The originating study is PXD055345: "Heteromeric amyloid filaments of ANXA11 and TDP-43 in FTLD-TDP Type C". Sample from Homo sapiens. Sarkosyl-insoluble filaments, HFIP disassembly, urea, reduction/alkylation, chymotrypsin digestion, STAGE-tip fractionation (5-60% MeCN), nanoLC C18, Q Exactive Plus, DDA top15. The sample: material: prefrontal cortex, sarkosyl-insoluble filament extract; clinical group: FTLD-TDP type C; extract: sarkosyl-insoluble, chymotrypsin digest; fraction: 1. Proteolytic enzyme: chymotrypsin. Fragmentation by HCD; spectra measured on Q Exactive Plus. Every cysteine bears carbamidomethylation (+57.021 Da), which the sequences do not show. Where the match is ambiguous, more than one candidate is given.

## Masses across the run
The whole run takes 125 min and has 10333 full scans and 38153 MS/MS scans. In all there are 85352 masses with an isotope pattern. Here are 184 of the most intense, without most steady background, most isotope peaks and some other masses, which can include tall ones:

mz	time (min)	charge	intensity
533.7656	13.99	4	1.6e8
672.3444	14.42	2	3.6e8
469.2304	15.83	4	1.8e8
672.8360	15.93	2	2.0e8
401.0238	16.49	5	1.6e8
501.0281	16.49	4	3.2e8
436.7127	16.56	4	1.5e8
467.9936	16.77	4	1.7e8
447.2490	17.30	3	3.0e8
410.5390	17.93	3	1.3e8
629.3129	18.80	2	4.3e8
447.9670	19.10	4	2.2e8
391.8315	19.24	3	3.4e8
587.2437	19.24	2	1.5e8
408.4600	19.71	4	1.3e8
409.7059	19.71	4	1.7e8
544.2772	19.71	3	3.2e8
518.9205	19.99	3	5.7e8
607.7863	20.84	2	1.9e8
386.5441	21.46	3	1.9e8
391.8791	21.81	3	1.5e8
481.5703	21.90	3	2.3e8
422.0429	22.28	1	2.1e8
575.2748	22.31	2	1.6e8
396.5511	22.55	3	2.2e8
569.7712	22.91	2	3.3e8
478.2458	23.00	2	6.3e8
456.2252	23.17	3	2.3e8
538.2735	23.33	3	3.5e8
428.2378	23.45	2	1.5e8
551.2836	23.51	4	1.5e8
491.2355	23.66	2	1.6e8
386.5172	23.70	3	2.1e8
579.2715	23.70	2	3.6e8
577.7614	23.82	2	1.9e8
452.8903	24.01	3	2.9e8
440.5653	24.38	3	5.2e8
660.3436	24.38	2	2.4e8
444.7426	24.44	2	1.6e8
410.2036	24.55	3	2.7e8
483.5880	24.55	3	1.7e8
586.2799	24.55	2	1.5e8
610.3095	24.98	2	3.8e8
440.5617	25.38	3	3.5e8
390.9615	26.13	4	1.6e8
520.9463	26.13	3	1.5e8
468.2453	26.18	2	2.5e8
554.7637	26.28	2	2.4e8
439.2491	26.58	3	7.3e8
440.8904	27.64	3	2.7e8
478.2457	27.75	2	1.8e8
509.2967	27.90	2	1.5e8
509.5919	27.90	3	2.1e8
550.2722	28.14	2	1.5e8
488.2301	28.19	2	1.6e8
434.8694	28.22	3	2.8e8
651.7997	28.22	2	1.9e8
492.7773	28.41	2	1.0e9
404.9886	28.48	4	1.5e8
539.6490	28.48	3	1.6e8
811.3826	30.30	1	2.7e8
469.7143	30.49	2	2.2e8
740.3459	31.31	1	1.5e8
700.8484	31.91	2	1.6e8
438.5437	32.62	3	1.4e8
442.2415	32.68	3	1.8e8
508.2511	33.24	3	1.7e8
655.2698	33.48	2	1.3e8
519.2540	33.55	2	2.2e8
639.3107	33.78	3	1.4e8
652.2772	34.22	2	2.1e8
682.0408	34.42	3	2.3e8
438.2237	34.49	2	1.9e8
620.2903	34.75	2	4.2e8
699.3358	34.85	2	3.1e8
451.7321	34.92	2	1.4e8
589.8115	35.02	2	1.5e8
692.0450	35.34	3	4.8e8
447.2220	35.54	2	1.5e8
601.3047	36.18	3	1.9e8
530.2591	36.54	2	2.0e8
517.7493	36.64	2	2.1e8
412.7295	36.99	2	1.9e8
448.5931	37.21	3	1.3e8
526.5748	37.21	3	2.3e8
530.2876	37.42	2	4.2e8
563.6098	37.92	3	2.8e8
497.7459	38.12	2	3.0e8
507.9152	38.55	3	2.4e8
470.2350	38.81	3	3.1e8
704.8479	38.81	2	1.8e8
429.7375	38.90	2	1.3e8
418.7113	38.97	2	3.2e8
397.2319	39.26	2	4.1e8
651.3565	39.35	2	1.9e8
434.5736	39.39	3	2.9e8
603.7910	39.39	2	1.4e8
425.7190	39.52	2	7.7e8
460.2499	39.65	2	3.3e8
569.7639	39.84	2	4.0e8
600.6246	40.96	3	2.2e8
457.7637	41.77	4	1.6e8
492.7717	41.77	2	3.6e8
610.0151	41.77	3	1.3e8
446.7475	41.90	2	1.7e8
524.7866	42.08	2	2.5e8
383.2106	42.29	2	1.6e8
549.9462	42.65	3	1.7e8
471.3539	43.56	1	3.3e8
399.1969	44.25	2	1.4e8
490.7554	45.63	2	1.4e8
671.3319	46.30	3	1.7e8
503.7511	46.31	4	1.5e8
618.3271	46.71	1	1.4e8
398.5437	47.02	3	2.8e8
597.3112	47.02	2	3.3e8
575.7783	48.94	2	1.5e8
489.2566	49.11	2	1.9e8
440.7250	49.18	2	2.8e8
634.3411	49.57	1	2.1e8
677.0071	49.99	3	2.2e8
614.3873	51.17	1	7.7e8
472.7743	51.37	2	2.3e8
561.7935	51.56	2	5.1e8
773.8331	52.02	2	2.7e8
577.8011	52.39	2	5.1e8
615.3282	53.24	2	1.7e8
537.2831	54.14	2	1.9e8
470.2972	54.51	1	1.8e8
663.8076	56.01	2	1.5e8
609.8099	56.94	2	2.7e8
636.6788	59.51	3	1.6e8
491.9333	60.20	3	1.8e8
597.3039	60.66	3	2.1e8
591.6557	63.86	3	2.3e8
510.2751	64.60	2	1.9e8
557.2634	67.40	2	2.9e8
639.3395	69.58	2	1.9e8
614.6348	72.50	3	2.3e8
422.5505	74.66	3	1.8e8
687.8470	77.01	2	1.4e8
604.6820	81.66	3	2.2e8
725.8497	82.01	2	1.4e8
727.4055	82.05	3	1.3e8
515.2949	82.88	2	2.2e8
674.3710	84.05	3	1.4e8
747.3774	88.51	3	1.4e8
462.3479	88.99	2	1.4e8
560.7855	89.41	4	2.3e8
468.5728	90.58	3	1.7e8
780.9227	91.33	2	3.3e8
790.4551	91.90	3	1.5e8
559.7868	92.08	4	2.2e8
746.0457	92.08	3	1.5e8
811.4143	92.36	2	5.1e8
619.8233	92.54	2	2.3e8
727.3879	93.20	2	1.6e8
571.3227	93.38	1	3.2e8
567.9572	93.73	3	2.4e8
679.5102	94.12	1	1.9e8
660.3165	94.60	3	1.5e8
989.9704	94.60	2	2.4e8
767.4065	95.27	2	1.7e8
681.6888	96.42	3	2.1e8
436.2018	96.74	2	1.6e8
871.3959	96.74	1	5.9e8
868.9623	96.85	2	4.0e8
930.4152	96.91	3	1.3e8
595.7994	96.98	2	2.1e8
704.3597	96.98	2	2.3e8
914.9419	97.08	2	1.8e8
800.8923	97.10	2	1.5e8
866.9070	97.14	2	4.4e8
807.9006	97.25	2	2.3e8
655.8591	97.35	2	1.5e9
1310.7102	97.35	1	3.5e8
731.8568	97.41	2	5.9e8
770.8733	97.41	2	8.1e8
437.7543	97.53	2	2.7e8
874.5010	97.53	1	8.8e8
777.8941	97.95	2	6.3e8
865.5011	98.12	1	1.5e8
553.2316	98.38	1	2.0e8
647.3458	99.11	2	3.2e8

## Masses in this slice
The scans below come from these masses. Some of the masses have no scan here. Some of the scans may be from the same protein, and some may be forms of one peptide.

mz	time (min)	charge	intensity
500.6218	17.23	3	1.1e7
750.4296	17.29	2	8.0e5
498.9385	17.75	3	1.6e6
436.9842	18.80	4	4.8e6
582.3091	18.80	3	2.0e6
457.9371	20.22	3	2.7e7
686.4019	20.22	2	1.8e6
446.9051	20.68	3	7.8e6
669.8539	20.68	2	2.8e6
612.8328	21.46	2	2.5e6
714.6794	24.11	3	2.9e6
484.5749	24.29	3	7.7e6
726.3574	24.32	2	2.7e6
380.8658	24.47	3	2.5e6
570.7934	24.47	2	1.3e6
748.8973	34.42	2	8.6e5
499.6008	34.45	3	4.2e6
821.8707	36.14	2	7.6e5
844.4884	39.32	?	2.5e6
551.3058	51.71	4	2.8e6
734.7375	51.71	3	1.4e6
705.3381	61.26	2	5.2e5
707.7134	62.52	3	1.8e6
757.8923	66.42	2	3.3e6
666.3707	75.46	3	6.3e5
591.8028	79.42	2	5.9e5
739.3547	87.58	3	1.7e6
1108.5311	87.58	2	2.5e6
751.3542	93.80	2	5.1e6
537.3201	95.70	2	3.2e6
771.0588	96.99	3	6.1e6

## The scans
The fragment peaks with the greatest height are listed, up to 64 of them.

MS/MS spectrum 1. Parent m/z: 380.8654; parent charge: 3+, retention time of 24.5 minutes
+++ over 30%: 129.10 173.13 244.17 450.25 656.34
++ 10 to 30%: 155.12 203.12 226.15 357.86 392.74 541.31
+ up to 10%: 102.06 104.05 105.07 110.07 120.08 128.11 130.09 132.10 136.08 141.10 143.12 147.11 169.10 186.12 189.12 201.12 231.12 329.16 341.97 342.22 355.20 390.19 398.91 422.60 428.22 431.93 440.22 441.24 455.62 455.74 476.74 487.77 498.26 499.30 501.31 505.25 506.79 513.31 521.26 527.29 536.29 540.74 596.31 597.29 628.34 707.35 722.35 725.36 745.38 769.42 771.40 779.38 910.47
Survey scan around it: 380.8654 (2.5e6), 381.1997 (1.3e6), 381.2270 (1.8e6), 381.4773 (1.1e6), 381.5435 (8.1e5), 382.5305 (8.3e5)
Potential peptides:
  VMGKEGVHGGGL: 90%
Peaks accounted for:
102.06 E immonium
104.05 M immonium
110.07 H immonium
132.10 y1
189.12 y2
203.12 a2
231.12 b2
440.22 y5
455.74 y10++
476.74 b10++
505.25 b11++
521.26 y11++
596.31 y7
707.35 y8-H2O
725.36 y8
910.47 y10

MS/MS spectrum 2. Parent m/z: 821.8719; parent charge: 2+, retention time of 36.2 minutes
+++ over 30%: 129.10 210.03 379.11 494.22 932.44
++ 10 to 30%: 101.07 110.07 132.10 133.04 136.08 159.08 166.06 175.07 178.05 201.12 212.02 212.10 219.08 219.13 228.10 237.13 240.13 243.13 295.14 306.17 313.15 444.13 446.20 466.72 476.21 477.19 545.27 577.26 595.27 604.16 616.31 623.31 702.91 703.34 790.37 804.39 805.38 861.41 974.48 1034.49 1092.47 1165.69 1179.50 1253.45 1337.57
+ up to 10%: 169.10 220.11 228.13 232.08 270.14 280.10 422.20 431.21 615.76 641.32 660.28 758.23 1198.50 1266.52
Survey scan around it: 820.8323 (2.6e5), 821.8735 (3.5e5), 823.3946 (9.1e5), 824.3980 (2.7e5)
Potential peptides:
  SRSN(+0.98)VASSAACSSASSL: 95%
Peaks accounted for:
132.10 y1
133.04 C(cam) immonium
201.12 y2-H2O
219.13 y2
306.17 y3
422.20 b9-H2O++
431.21 b9++
446.20 b4
466.72 b10++
545.27 b5
616.31 b6
660.28 b14-H2O++
703.34 b7
790.37 b8
861.41 b9
932.44 b10
1092.47 b11
1179.50 b12
1266.52 b13
1337.57 b14

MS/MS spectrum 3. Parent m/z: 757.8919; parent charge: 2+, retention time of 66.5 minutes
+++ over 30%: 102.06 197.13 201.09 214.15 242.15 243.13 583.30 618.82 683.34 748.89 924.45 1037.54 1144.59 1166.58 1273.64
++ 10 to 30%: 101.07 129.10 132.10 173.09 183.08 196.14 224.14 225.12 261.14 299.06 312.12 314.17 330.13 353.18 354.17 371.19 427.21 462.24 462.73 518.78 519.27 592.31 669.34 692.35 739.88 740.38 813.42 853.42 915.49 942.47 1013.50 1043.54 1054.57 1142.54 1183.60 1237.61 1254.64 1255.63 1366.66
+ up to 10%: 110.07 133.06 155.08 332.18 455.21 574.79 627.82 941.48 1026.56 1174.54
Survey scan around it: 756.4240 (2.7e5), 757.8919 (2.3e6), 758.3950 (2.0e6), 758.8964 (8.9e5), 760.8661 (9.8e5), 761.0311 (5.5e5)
Potential peptides:
  QLETQNRALEAEL: 99%
Peaks accounted for:
101.07 a1
102.06 E immonium
132.10 y1
173.09 internal-EA-CO
183.08 internal-EA-H2O
201.09 internal-EA
214.15 a2
224.14 b2-H2O
225.12 b2-NH3
242.15 b2
243.13 y2-H2O
261.14 y2
312.12 internal-EAE-H2O
314.17 y3-H2O
330.13 internal-EAE
332.18 y3
353.18 b3-H2O
354.17 b3-NH3
371.19 b3
427.21 b7-NH3++
455.21 b4-NH3
462.24 b8-H2O++
462.73 b8-NH3++
518.78 b9-H2O++
519.27 b9-NH3++
583.30 b10-H2O++
592.31 b10++
618.82 b11-H2O++
627.82 b11++
683.34 b12-H2O++
692.35 b12++
748.89 parent-H2O++
853.42 b7-NH3
915.49 y8
924.45 b8-NH3
941.48 b8
1026.56 a9
1037.54 b9-NH3
1043.54 y9
1054.57 b9
1144.59 y10
1166.58 b10-NH3
1183.60 b10
1237.61 b11-NH3
1254.64 b11
1255.63 y11-H2O
1273.64 y11
1366.66 b12-NH3

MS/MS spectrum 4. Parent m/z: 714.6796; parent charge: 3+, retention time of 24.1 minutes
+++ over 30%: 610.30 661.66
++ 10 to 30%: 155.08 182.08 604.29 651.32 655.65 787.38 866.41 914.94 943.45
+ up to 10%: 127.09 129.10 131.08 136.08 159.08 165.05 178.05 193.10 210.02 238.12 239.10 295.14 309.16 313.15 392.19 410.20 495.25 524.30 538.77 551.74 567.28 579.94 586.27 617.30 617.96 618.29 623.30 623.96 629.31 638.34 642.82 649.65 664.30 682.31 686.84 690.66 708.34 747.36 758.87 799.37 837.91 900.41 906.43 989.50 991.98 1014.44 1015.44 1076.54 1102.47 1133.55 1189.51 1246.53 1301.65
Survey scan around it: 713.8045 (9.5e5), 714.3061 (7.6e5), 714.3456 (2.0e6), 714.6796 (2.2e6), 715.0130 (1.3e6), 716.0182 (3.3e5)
Potential peptides:
  ASPGPGTGSGAPAGSGGKERSENL picked at isotope +1: 98%
Peaks accounted for:
131.08 a2
159.08 b2
238.12 b3-H2O
295.14 b4-H2O
309.16 internal-PGPG
313.15 b4
392.19 b5-H2O
410.20 b5
495.25 y9++
538.77 y10++
567.28 y11++
629.31 y21+++
642.82 y13-NH3++
651.32 y13++
661.66 y22+++
686.84 y14++
690.66 y23+++
708.34 parent-H2O+++
747.36 y6
758.87 y16++
787.38 y17++
837.91 y18++
866.41 y19++
906.43 y20-NH3++
914.94 y20++
943.45 y21++
989.50 y9
991.98 y22++
1076.54 y10
1133.55 y11
1301.65 y13

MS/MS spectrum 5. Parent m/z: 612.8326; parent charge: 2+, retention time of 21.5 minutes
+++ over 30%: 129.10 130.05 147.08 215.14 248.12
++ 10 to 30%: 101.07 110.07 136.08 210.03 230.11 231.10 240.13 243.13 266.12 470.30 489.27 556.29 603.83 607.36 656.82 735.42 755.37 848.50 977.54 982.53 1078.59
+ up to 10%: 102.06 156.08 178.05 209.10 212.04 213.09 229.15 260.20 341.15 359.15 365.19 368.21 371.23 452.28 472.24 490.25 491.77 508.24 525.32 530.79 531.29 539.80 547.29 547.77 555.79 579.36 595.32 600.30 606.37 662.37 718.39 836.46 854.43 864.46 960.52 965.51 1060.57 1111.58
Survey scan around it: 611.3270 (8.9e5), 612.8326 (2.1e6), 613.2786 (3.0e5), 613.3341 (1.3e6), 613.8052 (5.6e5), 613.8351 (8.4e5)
Potential peptides:
  IEKVHQLETQ: 99%
Peaks accounted for:
101.07 Q immonium
102.06 E immonium
110.07 H immonium
130.05 y1-NH3
147.08 y1
215.14 a2
230.11 y2-H2O
231.10 y2-NH3
243.13 b2
248.12 y2
266.12 internal-HQ
359.15 y3-H2O
365.19 internal-VHQ
368.21 b6++
371.23 b3
452.28 b4-H2O
470.30 b4
472.24 y4-H2O
489.27 b8++
490.25 y4
491.77 y8++
530.79 b9-H2O++
531.29 b9-NH3++
539.80 b9++
547.29 y9-H2O++
556.29 y9++
579.36 a5
600.30 y5-H2O
603.83 parent-H2O++
607.36 b5
718.39 b6-NH3
735.42 b6
755.37 y6
848.50 b7
854.43 y7
960.52 b8-NH3
965.51 y8-NH3
977.54 b8
982.53 y8
1060.57 b9-H2O
1078.59 b9
1111.58 y9

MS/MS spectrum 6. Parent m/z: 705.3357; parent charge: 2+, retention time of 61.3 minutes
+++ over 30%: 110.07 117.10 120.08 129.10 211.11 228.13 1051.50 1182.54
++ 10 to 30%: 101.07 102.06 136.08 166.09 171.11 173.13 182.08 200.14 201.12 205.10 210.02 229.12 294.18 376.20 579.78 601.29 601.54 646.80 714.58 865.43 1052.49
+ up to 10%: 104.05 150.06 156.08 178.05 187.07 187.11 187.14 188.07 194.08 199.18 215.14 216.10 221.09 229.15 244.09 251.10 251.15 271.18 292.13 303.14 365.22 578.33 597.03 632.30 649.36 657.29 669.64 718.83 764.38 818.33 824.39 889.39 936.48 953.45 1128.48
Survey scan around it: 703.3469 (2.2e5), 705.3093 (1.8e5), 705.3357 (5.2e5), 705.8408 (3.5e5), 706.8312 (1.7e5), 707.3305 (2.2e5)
Potential peptides:
  VQMGETDANVAKF: 90%
Peaks accounted for:
101.07 Q immonium
102.06 E immonium
104.05 M immonium
120.08 F immonium
166.09 y1
200.14 a2
211.11 b2-NH3
228.13 b2
294.18 y2
365.22 y3
578.33 y5
646.80 y12-H2O++
865.43 y8
1051.50 y10
1182.54 y11

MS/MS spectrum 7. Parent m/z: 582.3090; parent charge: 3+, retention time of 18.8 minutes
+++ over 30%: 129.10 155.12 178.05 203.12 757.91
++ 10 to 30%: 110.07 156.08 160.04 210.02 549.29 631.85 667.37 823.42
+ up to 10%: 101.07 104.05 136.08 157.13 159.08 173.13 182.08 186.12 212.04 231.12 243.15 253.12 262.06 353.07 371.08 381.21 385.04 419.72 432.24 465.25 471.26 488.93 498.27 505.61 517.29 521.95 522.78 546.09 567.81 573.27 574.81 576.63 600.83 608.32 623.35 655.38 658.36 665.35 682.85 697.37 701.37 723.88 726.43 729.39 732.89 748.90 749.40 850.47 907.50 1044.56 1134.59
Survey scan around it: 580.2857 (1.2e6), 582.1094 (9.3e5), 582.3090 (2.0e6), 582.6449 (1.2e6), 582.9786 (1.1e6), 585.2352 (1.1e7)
Relative to scan 1, the neutral mass is about 604.33 Da heavier. Shared peaks include scan 1's b2. Shifted by that mass, divided by the ion's charge: scan 1's y5 to 1044.56 (y10 here), y10++ to 757.91 (y15++ here), y11++ to 823.42 (y16++ here).
Potential peptides:
  VMGKEGVHGGGLNKKAY: 99%
Peaks accounted for:
104.05 M immonium
110.07 H immonium
136.08 Y immonium
182.08 y1
203.12 a2
231.12 b2
253.12 y2
381.21 y3
419.72 b8++
505.61 y15+++
522.78 y10++
549.29 y16+++
576.63 parent-NH3+++
600.83 y12++
623.35 y5
665.35 y13++
682.85 b14++
701.37 b7
729.39 y14++
748.90 y15-H2O++
749.40 y15-NH3++
757.91 y15++
823.42 y16++
850.47 y8
907.50 y9
1044.56 y10

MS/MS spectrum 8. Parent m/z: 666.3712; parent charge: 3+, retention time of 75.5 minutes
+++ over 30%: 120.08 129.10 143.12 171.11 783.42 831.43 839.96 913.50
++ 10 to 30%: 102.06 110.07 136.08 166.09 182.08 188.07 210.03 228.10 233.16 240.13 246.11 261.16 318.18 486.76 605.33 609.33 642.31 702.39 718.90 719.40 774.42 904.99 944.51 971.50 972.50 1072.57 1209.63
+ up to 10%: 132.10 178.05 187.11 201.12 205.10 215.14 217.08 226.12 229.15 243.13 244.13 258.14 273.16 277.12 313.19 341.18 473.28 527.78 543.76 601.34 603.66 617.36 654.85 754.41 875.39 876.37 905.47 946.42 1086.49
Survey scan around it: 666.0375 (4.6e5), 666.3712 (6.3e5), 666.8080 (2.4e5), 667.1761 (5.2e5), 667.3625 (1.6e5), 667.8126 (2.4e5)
Potential peptides:
  AVFIEKVHQLETQNRAL picked at isotope +1: 99%
Peaks accounted for:
102.06 E immonium
110.07 H immonium
120.08 F immonium
132.10 y1
143.12 a2
171.11 b2
215.14 internal-IE-CO
233.16 internal-FI-CO
240.13 internal-EK-H2O
243.13 internal-IE
258.14 internal-EK
261.16 internal-FI
318.18 b3
473.28 y4
527.78 y9-H2O++
601.34 y5
609.33 y15+++
654.85 y11++
702.39 y6
718.90 y12++
719.40 y12++ 13C
774.42 y13-H2O++
783.42 y13++
831.43 y7
839.96 y14++
913.50 y15++
944.51 y8
1072.57 y9
1209.63 y10

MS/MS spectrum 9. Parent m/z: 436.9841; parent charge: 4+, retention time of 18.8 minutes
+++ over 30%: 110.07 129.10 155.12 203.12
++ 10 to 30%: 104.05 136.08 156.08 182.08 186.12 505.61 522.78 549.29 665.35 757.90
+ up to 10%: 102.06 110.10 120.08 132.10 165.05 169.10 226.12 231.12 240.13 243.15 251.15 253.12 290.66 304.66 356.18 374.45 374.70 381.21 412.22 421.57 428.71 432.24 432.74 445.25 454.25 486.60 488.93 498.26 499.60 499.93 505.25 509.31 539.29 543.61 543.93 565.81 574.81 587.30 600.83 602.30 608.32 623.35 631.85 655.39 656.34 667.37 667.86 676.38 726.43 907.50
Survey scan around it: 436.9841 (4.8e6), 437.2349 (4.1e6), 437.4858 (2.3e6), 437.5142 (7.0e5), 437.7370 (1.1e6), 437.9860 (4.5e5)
Same neutral mass as scan 7, in a different charge state and at about the same time. Shared peaks include scan 7's y5, y9, y10++, y12++, y13++, y15++, y15+++ and y16+++.
Potential peptides:
  VMGKEGVHGGGLNKKAY: 99%
Peaks accounted for:
102.06 E immonium
104.05 M immonium
110.07 H immonium
136.08 Y immonium
182.08 y1
186.12 internal-GK
203.12 a2
231.12 b2
243.15 internal-NK
253.12 y2
381.21 y3
412.22 y16++++
454.25 y9++
486.60 y14+++
505.25 b11++
505.61 y15+++
509.31 y4
522.78 y10++
549.29 y16+++
600.83 y12++
602.30 b6
623.35 y5
656.34 y13-H2O++
665.35 y13++
757.90 y15++
907.50 y9

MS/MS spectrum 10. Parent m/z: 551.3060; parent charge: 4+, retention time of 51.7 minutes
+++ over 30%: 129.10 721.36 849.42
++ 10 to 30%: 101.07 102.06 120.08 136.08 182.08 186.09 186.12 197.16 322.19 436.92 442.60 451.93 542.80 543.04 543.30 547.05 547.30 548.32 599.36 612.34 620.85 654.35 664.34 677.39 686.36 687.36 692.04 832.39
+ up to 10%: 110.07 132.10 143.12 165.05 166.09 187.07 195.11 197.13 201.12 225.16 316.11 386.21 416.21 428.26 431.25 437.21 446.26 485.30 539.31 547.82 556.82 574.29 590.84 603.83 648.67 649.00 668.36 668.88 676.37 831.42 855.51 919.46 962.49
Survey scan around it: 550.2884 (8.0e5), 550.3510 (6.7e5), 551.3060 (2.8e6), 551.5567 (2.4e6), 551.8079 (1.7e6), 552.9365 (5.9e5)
Potential peptides:
  KIIRTNEKEQLQGLNDRF: 99%
Peaks accounted for:
101.07 Q immonium
102.06 E immonium
120.08 F immonium
166.09 y1
186.09 internal-QG
225.16 b2-NH3
322.19 y2
386.21 internal-KEQ
416.21 y7-H2O++
428.26 b7++
437.21 y3
451.93 b11+++
547.05 parent-NH3++++
547.30 parent-NH3++++ 13C
547.82 b9-H2O++
548.32 b9-NH3++
556.82 b9++
612.34 b10-NH3++
620.85 b10++
654.35 y16+++
664.34 y5
668.88 b11-NH3++
677.39 b11++
692.04 y17+++
721.36 y6
831.42 y7-H2O
832.39 y7-NH3
849.42 y7
855.51 b7
962.49 y8

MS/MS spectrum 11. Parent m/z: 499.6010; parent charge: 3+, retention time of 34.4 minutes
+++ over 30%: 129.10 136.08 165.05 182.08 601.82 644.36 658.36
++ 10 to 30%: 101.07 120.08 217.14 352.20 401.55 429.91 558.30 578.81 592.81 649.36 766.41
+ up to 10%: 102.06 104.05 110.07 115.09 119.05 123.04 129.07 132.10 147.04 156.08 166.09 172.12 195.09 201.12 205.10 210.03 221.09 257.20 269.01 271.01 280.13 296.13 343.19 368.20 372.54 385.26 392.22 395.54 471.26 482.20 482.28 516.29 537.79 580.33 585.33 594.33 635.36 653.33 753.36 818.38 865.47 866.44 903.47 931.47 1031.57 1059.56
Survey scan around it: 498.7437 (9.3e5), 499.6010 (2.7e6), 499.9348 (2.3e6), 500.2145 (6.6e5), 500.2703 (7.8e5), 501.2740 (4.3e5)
Potential peptides:
  GAKKCSVIRDSLY: 99%
Peaks accounted for:
101.07 a2
120.08 b3-H2O++
129.07 b2
136.08 Y immonium
182.08 y1
201.12 internal-SL
257.20 internal-KK
558.30 b10++
592.81 b11-H2O++
601.82 b11++
649.36 b12-H2O++
653.33 y5
658.36 b12++
766.41 y6
865.47 y7

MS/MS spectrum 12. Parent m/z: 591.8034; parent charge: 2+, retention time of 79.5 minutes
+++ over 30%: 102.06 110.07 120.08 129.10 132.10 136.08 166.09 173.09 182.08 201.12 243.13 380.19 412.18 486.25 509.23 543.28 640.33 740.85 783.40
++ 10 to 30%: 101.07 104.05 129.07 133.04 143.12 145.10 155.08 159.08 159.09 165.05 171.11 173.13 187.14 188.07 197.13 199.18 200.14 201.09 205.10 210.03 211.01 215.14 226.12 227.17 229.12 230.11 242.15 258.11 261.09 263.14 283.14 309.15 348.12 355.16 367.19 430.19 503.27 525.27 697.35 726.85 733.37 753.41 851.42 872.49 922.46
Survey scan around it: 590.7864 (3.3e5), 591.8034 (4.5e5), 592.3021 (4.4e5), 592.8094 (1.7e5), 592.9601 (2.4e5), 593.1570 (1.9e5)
Potential peptides:
  TAGAELPGPGAEL: 99%
Peaks accounted for:
102.06 E immonium
132.10 y1
145.10 a2
155.08 b2-H2O
173.09 b2
226.12 internal-PGA
230.11 b3
243.13 y2-H2O
258.11 internal-GAE
283.14 b4-H2O
309.15 internal-PGPG
355.16 internal-PGAE
380.19 internal-PGPGA
412.18 b5-H2O
430.19 b5
486.25 y5
509.23 internal-PGPGAE
525.27 b6-H2O
543.28 b6
640.33 b7
697.35 b8
753.41 y8
851.42 b10
922.46 b11

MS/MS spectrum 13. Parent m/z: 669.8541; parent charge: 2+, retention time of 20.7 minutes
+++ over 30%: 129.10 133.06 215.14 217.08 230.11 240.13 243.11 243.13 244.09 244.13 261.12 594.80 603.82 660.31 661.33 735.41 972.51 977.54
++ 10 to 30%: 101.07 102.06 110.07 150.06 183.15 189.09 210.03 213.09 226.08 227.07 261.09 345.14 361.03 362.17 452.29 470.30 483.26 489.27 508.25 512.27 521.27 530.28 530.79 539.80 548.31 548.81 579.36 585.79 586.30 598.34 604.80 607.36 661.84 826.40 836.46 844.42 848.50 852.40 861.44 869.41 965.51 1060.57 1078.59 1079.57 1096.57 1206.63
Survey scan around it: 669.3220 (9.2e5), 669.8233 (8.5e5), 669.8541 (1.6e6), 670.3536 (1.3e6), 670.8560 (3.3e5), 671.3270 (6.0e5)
Compared with scan 5, the neutral mass is about 114.04 Da heavier. Shared peaks include scan 5's b4, b5, b6, b7, b8, b8++, b9 and b9++. Shifted by that mass: scan 5's y1 to 261.12 (y2 here), y2 to 362.17 (y3 here), y6 to 869.41 (y7 here), y8 to 1096.57 (y9 here).
Potential peptides:
  IEKVHQLETQN: 99%
Peaks accounted for:
101.07 Q immonium
102.06 E immonium
110.07 H immonium
133.06 y1
215.14 a2
230.11 internal-TQ
243.11 y2-H2O
243.13 b2
244.09 y2-NH3
261.12 y2
345.14 y3-NH3
362.17 y3
452.29 b4-H2O
470.30 b4
489.27 b8++
508.25 internal-HQLE
530.79 b9-H2O++
539.80 b9++
579.36 a5
604.80 y10-NH3++
607.36 b5
735.41 b6
848.50 b7
869.41 y7
977.54 b8
1060.57 b9-H2O
1078.59 b9
1096.57 y9

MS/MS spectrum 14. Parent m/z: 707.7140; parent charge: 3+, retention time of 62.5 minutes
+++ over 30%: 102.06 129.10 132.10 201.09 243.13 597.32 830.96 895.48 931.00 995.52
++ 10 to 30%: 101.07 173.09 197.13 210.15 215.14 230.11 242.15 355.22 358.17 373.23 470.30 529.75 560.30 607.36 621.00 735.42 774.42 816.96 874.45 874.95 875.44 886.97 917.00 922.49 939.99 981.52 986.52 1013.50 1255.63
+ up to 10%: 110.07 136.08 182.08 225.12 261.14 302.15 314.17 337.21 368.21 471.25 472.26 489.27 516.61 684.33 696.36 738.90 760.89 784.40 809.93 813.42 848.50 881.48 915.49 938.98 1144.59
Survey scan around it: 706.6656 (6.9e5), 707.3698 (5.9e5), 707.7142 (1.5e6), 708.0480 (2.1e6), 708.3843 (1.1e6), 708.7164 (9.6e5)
Compared with scan 3, this peptide measures about 606.35 Da heavier. Recurring here: scan 3's y1, y2, y8 and y10. Shifted by that mass, divided by the ion's charge: scan 3's b2 to 848.50 (b7 here), b10++ to 895.48 (b15++ here), b11++ to 931.00 (b16++ here), b12++ to 995.52 (b17++ here).
Potential peptides:
  IEKVHQLETQNRALEAEL: 99%
Peaks accounted for:
101.07 Q immonium
102.06 E immonium
110.07 H immonium
132.10 y1
173.09 internal-EA-CO
201.09 internal-EA
215.14 a2
225.12 b2-H2O
230.11 internal-TQ
242.15 internal-QL
243.13 b2
261.14 y2
314.17 y3-H2O
368.21 b6++
470.30 b4
489.27 b8++
607.36 b5
735.42 b6
738.90 b12++
774.42 b13++
830.96 b14++
848.50 b7
886.97 b15-NH3++
895.48 b15++
915.49 y8
922.49 b16-NH3++
931.00 b16++
986.52 b17-H2O++
995.52 b17++
1144.59 y10
1255.63 y11-H2O

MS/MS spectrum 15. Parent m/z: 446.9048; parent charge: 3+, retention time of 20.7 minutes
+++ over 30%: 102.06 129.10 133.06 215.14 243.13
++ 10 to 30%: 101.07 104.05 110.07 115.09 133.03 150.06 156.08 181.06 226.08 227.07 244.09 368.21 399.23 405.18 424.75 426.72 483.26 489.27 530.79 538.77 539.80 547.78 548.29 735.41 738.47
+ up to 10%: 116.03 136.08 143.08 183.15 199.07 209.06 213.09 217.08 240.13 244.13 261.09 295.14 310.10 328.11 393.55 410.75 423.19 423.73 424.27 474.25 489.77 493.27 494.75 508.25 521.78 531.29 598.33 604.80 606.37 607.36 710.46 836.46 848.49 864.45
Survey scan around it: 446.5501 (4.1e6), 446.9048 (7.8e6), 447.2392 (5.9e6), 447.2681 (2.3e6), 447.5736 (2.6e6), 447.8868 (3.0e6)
Same neutral mass as scan 13, at another charge and at about the same time. The peaks in common include scan 13's b2, b5, b6, b7, b8++, b9++ and y1.
Potential peptides:
  IEKVHQLETQN: 99%
Peaks accounted for:
101.07 Q immonium
102.06 E immonium
110.07 H immonium
116.03 y1-NH3
133.06 y1
215.14 a2
243.13 b2
244.09 y2-NH3
368.21 b6++
424.75 b7++
489.27 b8++
508.25 internal-HQLE
530.79 b9-H2O++
531.29 b9-NH3++
539.80 b9++
604.80 y10-NH3++
607.36 b5
735.41 b6
848.49 b7

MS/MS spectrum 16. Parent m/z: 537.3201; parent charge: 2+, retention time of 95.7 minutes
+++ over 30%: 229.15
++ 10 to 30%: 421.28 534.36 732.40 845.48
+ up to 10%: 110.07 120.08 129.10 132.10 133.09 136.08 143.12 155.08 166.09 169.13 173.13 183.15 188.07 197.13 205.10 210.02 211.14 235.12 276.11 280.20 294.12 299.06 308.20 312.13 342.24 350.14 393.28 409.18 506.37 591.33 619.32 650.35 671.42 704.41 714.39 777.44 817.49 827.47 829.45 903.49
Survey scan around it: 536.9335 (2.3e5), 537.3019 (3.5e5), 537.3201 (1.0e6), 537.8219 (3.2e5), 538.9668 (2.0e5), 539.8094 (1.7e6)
Potential peptides:
  SSHPPLILPL: 98%
Peaks accounted for:
110.07 H immonium
132.10 y1
211.14 y2-H2O
229.15 y2
235.12 internal-HP
294.12 b3-H2O
308.20 internal-PPL
312.13 b3
342.24 y3
409.18 b4
421.28 internal-PPLI
534.36 internal-PPLIL
591.33 a6
619.32 b6
704.41 a7
714.39 b7-H2O
732.40 b7
817.49 a8
827.47 b8-H2O
845.48 b8

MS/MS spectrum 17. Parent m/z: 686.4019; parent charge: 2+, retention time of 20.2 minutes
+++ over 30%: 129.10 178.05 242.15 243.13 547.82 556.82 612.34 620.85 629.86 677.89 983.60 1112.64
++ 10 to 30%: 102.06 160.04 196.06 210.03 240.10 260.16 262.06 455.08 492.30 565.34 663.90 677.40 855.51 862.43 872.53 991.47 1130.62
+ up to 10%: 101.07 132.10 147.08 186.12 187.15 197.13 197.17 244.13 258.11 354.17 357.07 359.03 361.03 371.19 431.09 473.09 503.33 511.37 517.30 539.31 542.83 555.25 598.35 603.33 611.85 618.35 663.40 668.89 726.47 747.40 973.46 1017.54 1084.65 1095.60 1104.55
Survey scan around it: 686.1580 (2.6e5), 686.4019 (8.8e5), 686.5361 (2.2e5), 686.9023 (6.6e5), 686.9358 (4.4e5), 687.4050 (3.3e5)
Compared with scan 10, the neutral mass is about 830.41 Da lighter. The peaks in common include scan 10's b7, b9++ and b10++.
Potential peptides:
  KIIRTNEKEQL: 99%
Peaks accounted for:
101.07 Q immonium
102.06 E immonium
132.10 y1
240.10 internal-EQ-H2O
242.15 y2-H2O
243.13 y2-NH3
258.11 internal-EQ
260.16 y2
371.19 y3-H2O
492.30 b8++
511.37 b4
517.30 y4
547.82 b9-H2O++
556.82 b9++
611.85 b10-H2O++
612.34 b10-NH3++
620.85 b10++
677.89 parent-NH3++
855.51 b7
983.60 b8
1017.54 y8
1084.65 a9
1112.64 b9
1130.62 y9

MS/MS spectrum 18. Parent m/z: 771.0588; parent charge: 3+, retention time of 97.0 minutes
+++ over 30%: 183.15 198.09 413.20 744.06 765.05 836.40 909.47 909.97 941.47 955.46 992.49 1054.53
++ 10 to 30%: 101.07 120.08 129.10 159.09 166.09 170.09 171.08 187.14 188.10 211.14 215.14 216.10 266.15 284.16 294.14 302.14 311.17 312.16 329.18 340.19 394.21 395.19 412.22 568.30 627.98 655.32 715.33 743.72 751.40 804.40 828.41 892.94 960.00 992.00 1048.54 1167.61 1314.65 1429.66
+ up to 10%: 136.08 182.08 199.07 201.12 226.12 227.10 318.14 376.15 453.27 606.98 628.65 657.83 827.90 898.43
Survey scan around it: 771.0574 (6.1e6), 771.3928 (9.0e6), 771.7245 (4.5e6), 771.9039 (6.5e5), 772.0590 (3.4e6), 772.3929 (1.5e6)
Potential peptides:
  QSITPIEIDM(+15.99)IVGKDREGFF: 99%
Peaks accounted for:
101.07 a1
120.08 F immonium
166.09 y1
183.15 internal-PI-CO
187.14 internal-IT-CO
188.10 a2
198.09 b2-H2O
199.07 b2-NH3
201.12 internal-SI
211.14 internal-PI
215.14 internal-IT
216.10 b2
311.17 b3-H2O
312.16 b3-NH3
329.18 b3
340.19 internal-PIE
376.15 internal-IDM(+15.99)
412.22 b4-H2O
413.20 b4-NH3
568.30 internal-PIEID
655.32 y5
657.83 y11++
715.33 y12++
751.40 b7-H2O
765.05 parent-H2O+++
804.40 y14-CH4SO++
827.90 y14-NH3++
836.40 y14++
892.94 y15++
898.43 y7
909.47 y16-CH4SO++
909.97 y16-CH4SO++ 13C
941.47 y16++
955.46 y8
960.00 y17-CH4SO++
992.00 y17++
992.49 y17++ 13C
1048.54 y18++
1054.53 y9
1167.61 y10
1314.65 y11
1429.66 y12

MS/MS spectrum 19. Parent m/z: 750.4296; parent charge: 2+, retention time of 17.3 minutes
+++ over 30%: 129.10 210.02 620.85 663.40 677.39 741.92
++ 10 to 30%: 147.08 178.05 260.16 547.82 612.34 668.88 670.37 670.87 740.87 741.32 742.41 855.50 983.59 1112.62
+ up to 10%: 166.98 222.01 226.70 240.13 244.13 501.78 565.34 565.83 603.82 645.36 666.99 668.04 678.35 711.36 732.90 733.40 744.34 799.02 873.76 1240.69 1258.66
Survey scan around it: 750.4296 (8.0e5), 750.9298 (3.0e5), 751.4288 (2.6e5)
Relative to scan 17, this peptide measures about 128.06 Da heavier. The peaks in common include scan 17's b7, b8, b9 and b10++. Shifted by that mass: scan 17's y1 to 260.16 (y2 here), y4 to 645.36 (y5 here), y9 to 1258.66 (y10 here).
Potential peptides:
  KIIRTNEKEQLQ: 99%
Peaks accounted for:
147.08 y1
260.16 y2
547.82 b9-H2O++
612.34 b10-NH3++
620.85 b10++
645.36 y5
668.88 b11-NH3++
677.39 b11++
741.92 parent-NH3++
855.50 b7
983.59 b8
1112.62 b9
1240.69 b10
1258.66 y10

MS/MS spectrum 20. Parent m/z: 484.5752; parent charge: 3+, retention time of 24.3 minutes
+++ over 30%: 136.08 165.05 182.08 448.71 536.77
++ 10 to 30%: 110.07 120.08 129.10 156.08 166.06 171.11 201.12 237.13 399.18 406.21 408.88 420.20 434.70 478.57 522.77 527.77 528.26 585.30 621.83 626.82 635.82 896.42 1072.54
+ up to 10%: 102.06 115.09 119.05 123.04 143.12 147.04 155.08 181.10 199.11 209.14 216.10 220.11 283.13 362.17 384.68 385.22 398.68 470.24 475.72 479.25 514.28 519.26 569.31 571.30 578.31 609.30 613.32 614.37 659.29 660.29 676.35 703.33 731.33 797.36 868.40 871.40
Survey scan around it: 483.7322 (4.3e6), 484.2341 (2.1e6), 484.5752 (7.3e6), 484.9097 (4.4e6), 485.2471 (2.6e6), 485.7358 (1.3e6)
Potential peptides:
  DIRTKSQGGEPTY: 90%
Peaks accounted for:
102.06 E immonium
136.08 Y immonium
182.08 y1
201.12 a2
283.13 y2
362.17 y3-H2O
385.22 b3
478.57 parent-H2O+++
527.77 b10-H2O++
528.26 b10-NH3++
536.77 b10++
585.30 b11++
626.82 b12-H2O++
635.82 b12++
1072.54 b10

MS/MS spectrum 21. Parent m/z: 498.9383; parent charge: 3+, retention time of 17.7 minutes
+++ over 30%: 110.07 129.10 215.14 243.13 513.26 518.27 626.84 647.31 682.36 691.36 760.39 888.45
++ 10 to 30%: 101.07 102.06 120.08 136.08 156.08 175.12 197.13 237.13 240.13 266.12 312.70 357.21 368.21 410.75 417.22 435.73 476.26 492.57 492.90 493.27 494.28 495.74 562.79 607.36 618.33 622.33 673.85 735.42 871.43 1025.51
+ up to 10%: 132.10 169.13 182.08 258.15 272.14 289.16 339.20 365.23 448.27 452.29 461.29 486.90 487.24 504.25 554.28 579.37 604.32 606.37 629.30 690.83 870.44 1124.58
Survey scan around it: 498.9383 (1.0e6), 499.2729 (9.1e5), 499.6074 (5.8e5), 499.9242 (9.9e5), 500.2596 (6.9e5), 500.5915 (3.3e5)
Against scan 13, this peptide measures about 156.10 Da heavier. The peaks in common include that scan's b2, b5 and b6. Shifted by that mass: scan 13's y1 to 289.16 (y2 here), y2 to 417.22 (y3 here), y3 to 518.27 (y4 here), y7 to 1025.51 (y8 here).
Potential peptides:
  IEKVHQLETQNR: 99%
Peaks accounted for:
101.07 Q immonium
102.06 E immonium
110.07 H immonium
175.12 y1
215.14 a2
237.13 internal-VH
240.13 internal-EK-H2O
243.13 b2
258.15 internal-EK
266.12 internal-HQ
272.14 y2-NH3
289.16 y2
339.20 internal-EKV-H2O
357.21 internal-EKV
365.23 internal-KVH
368.21 b6++
417.22 y3
435.73 y7-H2O++
452.29 b4-H2O
494.28 internal-EKVH
504.25 y8-H2O++
513.26 y8++
518.27 y4
554.28 y9-NH3++
562.79 y9++
607.36 b5
618.33 y10-NH3++
626.84 y10++
629.30 y5-H2O
647.31 y5
682.36 y11-H2O++
691.36 y11++
735.42 b6
760.39 y6
870.44 y7-H2O
871.43 y7-NH3
888.45 y7
1025.51 y8
1124.58 y9

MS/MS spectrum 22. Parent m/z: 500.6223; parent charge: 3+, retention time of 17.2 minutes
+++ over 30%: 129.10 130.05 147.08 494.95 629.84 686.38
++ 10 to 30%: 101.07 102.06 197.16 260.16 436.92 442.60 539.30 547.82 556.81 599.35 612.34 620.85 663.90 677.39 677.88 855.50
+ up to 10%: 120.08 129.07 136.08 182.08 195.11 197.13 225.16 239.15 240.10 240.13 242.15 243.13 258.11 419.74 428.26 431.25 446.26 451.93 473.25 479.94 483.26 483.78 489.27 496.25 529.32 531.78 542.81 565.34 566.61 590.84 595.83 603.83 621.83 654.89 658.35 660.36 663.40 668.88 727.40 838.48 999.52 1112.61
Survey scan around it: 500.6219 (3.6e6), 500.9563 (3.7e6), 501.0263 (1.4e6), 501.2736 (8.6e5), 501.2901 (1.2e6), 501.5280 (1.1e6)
The same neutral mass as scan 19, at another charge and at about the same time. The peaks in common include that scan's b7, b10++, b11++, y1 and y2.
Potential peptides:
  KIIRTNEKEQLQ: 99%
Peaks accounted for:
101.07 Q immonium
102.06 E immonium
129.07 y1-H2O
130.05 y1-NH3
147.08 y1
225.16 b2-NH3
240.10 internal-EQ-H2O
242.15 y2-H2O
243.13 y2-NH3
258.11 internal-EQ
260.16 y2
419.74 b7-NH3++
428.26 b7++
494.95 parent-NH3+++
547.82 b9-H2O++
612.34 b10-NH3++
620.85 b10++
629.84 y10++
668.88 b11-NH3++
677.39 b11++
686.38 y11++
838.48 b7-NH3
855.50 b7

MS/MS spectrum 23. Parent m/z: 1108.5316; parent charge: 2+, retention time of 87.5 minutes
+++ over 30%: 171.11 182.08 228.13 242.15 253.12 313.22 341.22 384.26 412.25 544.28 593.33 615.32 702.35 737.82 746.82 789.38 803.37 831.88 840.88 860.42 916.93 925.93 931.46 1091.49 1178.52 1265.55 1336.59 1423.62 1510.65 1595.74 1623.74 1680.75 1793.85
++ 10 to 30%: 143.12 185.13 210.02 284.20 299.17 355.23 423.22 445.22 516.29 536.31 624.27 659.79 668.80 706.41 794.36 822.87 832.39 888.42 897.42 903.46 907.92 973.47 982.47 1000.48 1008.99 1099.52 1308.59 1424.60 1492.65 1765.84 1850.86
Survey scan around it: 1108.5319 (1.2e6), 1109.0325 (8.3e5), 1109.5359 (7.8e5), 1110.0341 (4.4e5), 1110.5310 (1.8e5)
Potential peptides:
  SRSNVASSAACSSASSLGLGLAY: 98%
Peaks accounted for:
143.12 internal-VA-CO
171.11 internal-VA
182.08 y1
185.13 internal-LA
228.13 internal-GLG
242.15 internal-GLA
253.12 y2
284.20 internal-LGL
341.22 internal-LGLG
355.23 internal-LGLA
423.22 y4
445.22 b4
516.29 a5
536.31 y5
544.28 b5
593.33 y6
615.32 b6
624.27 b13-H2O++
659.79 b14-H2O++
668.80 b14++
702.35 b7
706.41 y7
746.82 b16-H2O++
789.38 b8
803.37 b17-H2O++
831.88 b18-H2O++
840.88 b18++
860.42 b9
888.42 b19-H2O++
897.42 b19++
903.46 a10
916.93 b20-H2O++
925.93 b20++
931.46 b10
973.47 b21-H2O++
982.47 b21++
1008.99 b22-H2O++
1091.49 b11
1099.52 parent-H2O++
1178.52 b12
1265.55 b13
1308.59 a14
1336.59 b14
1423.62 b15
1492.65 b16-H2O
1510.65 b16
1595.74 a17
1623.74 b17
1680.75 b18
1765.84 a19
1793.85 b19
1850.86 b20

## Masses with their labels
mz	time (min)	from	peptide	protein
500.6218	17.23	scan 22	KIIRTNEKEQLQ	INA
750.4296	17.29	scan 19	KIIRTNEKEQLQ	INA
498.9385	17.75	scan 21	IEKVHQLETQNR	INA
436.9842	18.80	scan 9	VMGKEGVHGGGLNKKAY	PFN2
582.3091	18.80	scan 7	VMGKEGVHGGGLNKKAY	PFN2
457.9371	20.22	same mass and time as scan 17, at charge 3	KIIRTNEKEQL	INA
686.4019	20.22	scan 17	KIIRTNEKEQL	INA
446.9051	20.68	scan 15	IEKVHQLETQN	INA
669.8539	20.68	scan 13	IEKVHQLETQN	INA
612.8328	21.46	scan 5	IEKVHQLETQ	INA
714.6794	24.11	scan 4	ASPGPGTGSGAPAGSGGKERSENL picked at isotope +1	RASIP1
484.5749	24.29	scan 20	DIRTKSQGGEPTY	PFN2
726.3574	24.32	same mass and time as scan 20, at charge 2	DIRTKSQGGEPTY	PFN2
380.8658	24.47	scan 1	VMGKEGVHGGGL	PFN2
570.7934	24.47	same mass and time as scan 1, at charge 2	VMGKEGVHGGGL	PFN2
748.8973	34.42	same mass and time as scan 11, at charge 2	GAKKCSVIRDSLY	PFN2
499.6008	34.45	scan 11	GAKKCSVIRDSLY	PFN2
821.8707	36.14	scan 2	SRSN(+0.98)VASSAACSSASSL	INA
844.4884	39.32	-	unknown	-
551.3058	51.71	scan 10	KIIRTNEKEQLQGLNDRF	INA
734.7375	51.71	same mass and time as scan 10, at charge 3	KIIRTNEKEQLQGLNDRF	INA
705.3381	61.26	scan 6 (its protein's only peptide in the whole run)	VQMGETDANVAKF	MMAB (rests on one peptide)
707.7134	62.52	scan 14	IEKVHQLETQNRALEAEL	INA
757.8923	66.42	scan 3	QLETQNRALEAEL	INA
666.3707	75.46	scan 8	AVFIEKVHQLETQNRAL picked at isotope +1	INA
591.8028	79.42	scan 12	TAGAELPGPGAEL	RASIP1
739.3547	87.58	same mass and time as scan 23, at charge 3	SRSNVASSAACSSASSLGLGLAY	INA
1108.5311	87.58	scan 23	SRSNVASSAACSSASSLGLGLAY	INA
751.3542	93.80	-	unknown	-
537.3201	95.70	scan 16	SSHPPLILPL	RASIP1
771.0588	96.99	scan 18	QSITPIEIDM(+15.99)IVGKDREGFF	PFN2

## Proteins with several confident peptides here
- Scans 1, 7, 9, 11, 18 and 20: 5 peptides of Profilin-2 (PFN2, P35080). These scans cover residues 41-60, 67-79, 87-99 and 113-129 of its 140 residues.
- Scans 2, 3, 5, 8, 10, 13, 14, 15, 17, 19, 21, 22 and 23: 11 peptides of Alpha-internexin (INA, Q16352). These scans cover residues 44-66 and 88-126 of its 499 residues.
- Scans 4, 12 and 16: 3 peptides of Ras-interacting protein 1 (RASIP1, Q5U651). These scans cover residues 298-321, 725-737 and 905-914 of its 963 residues.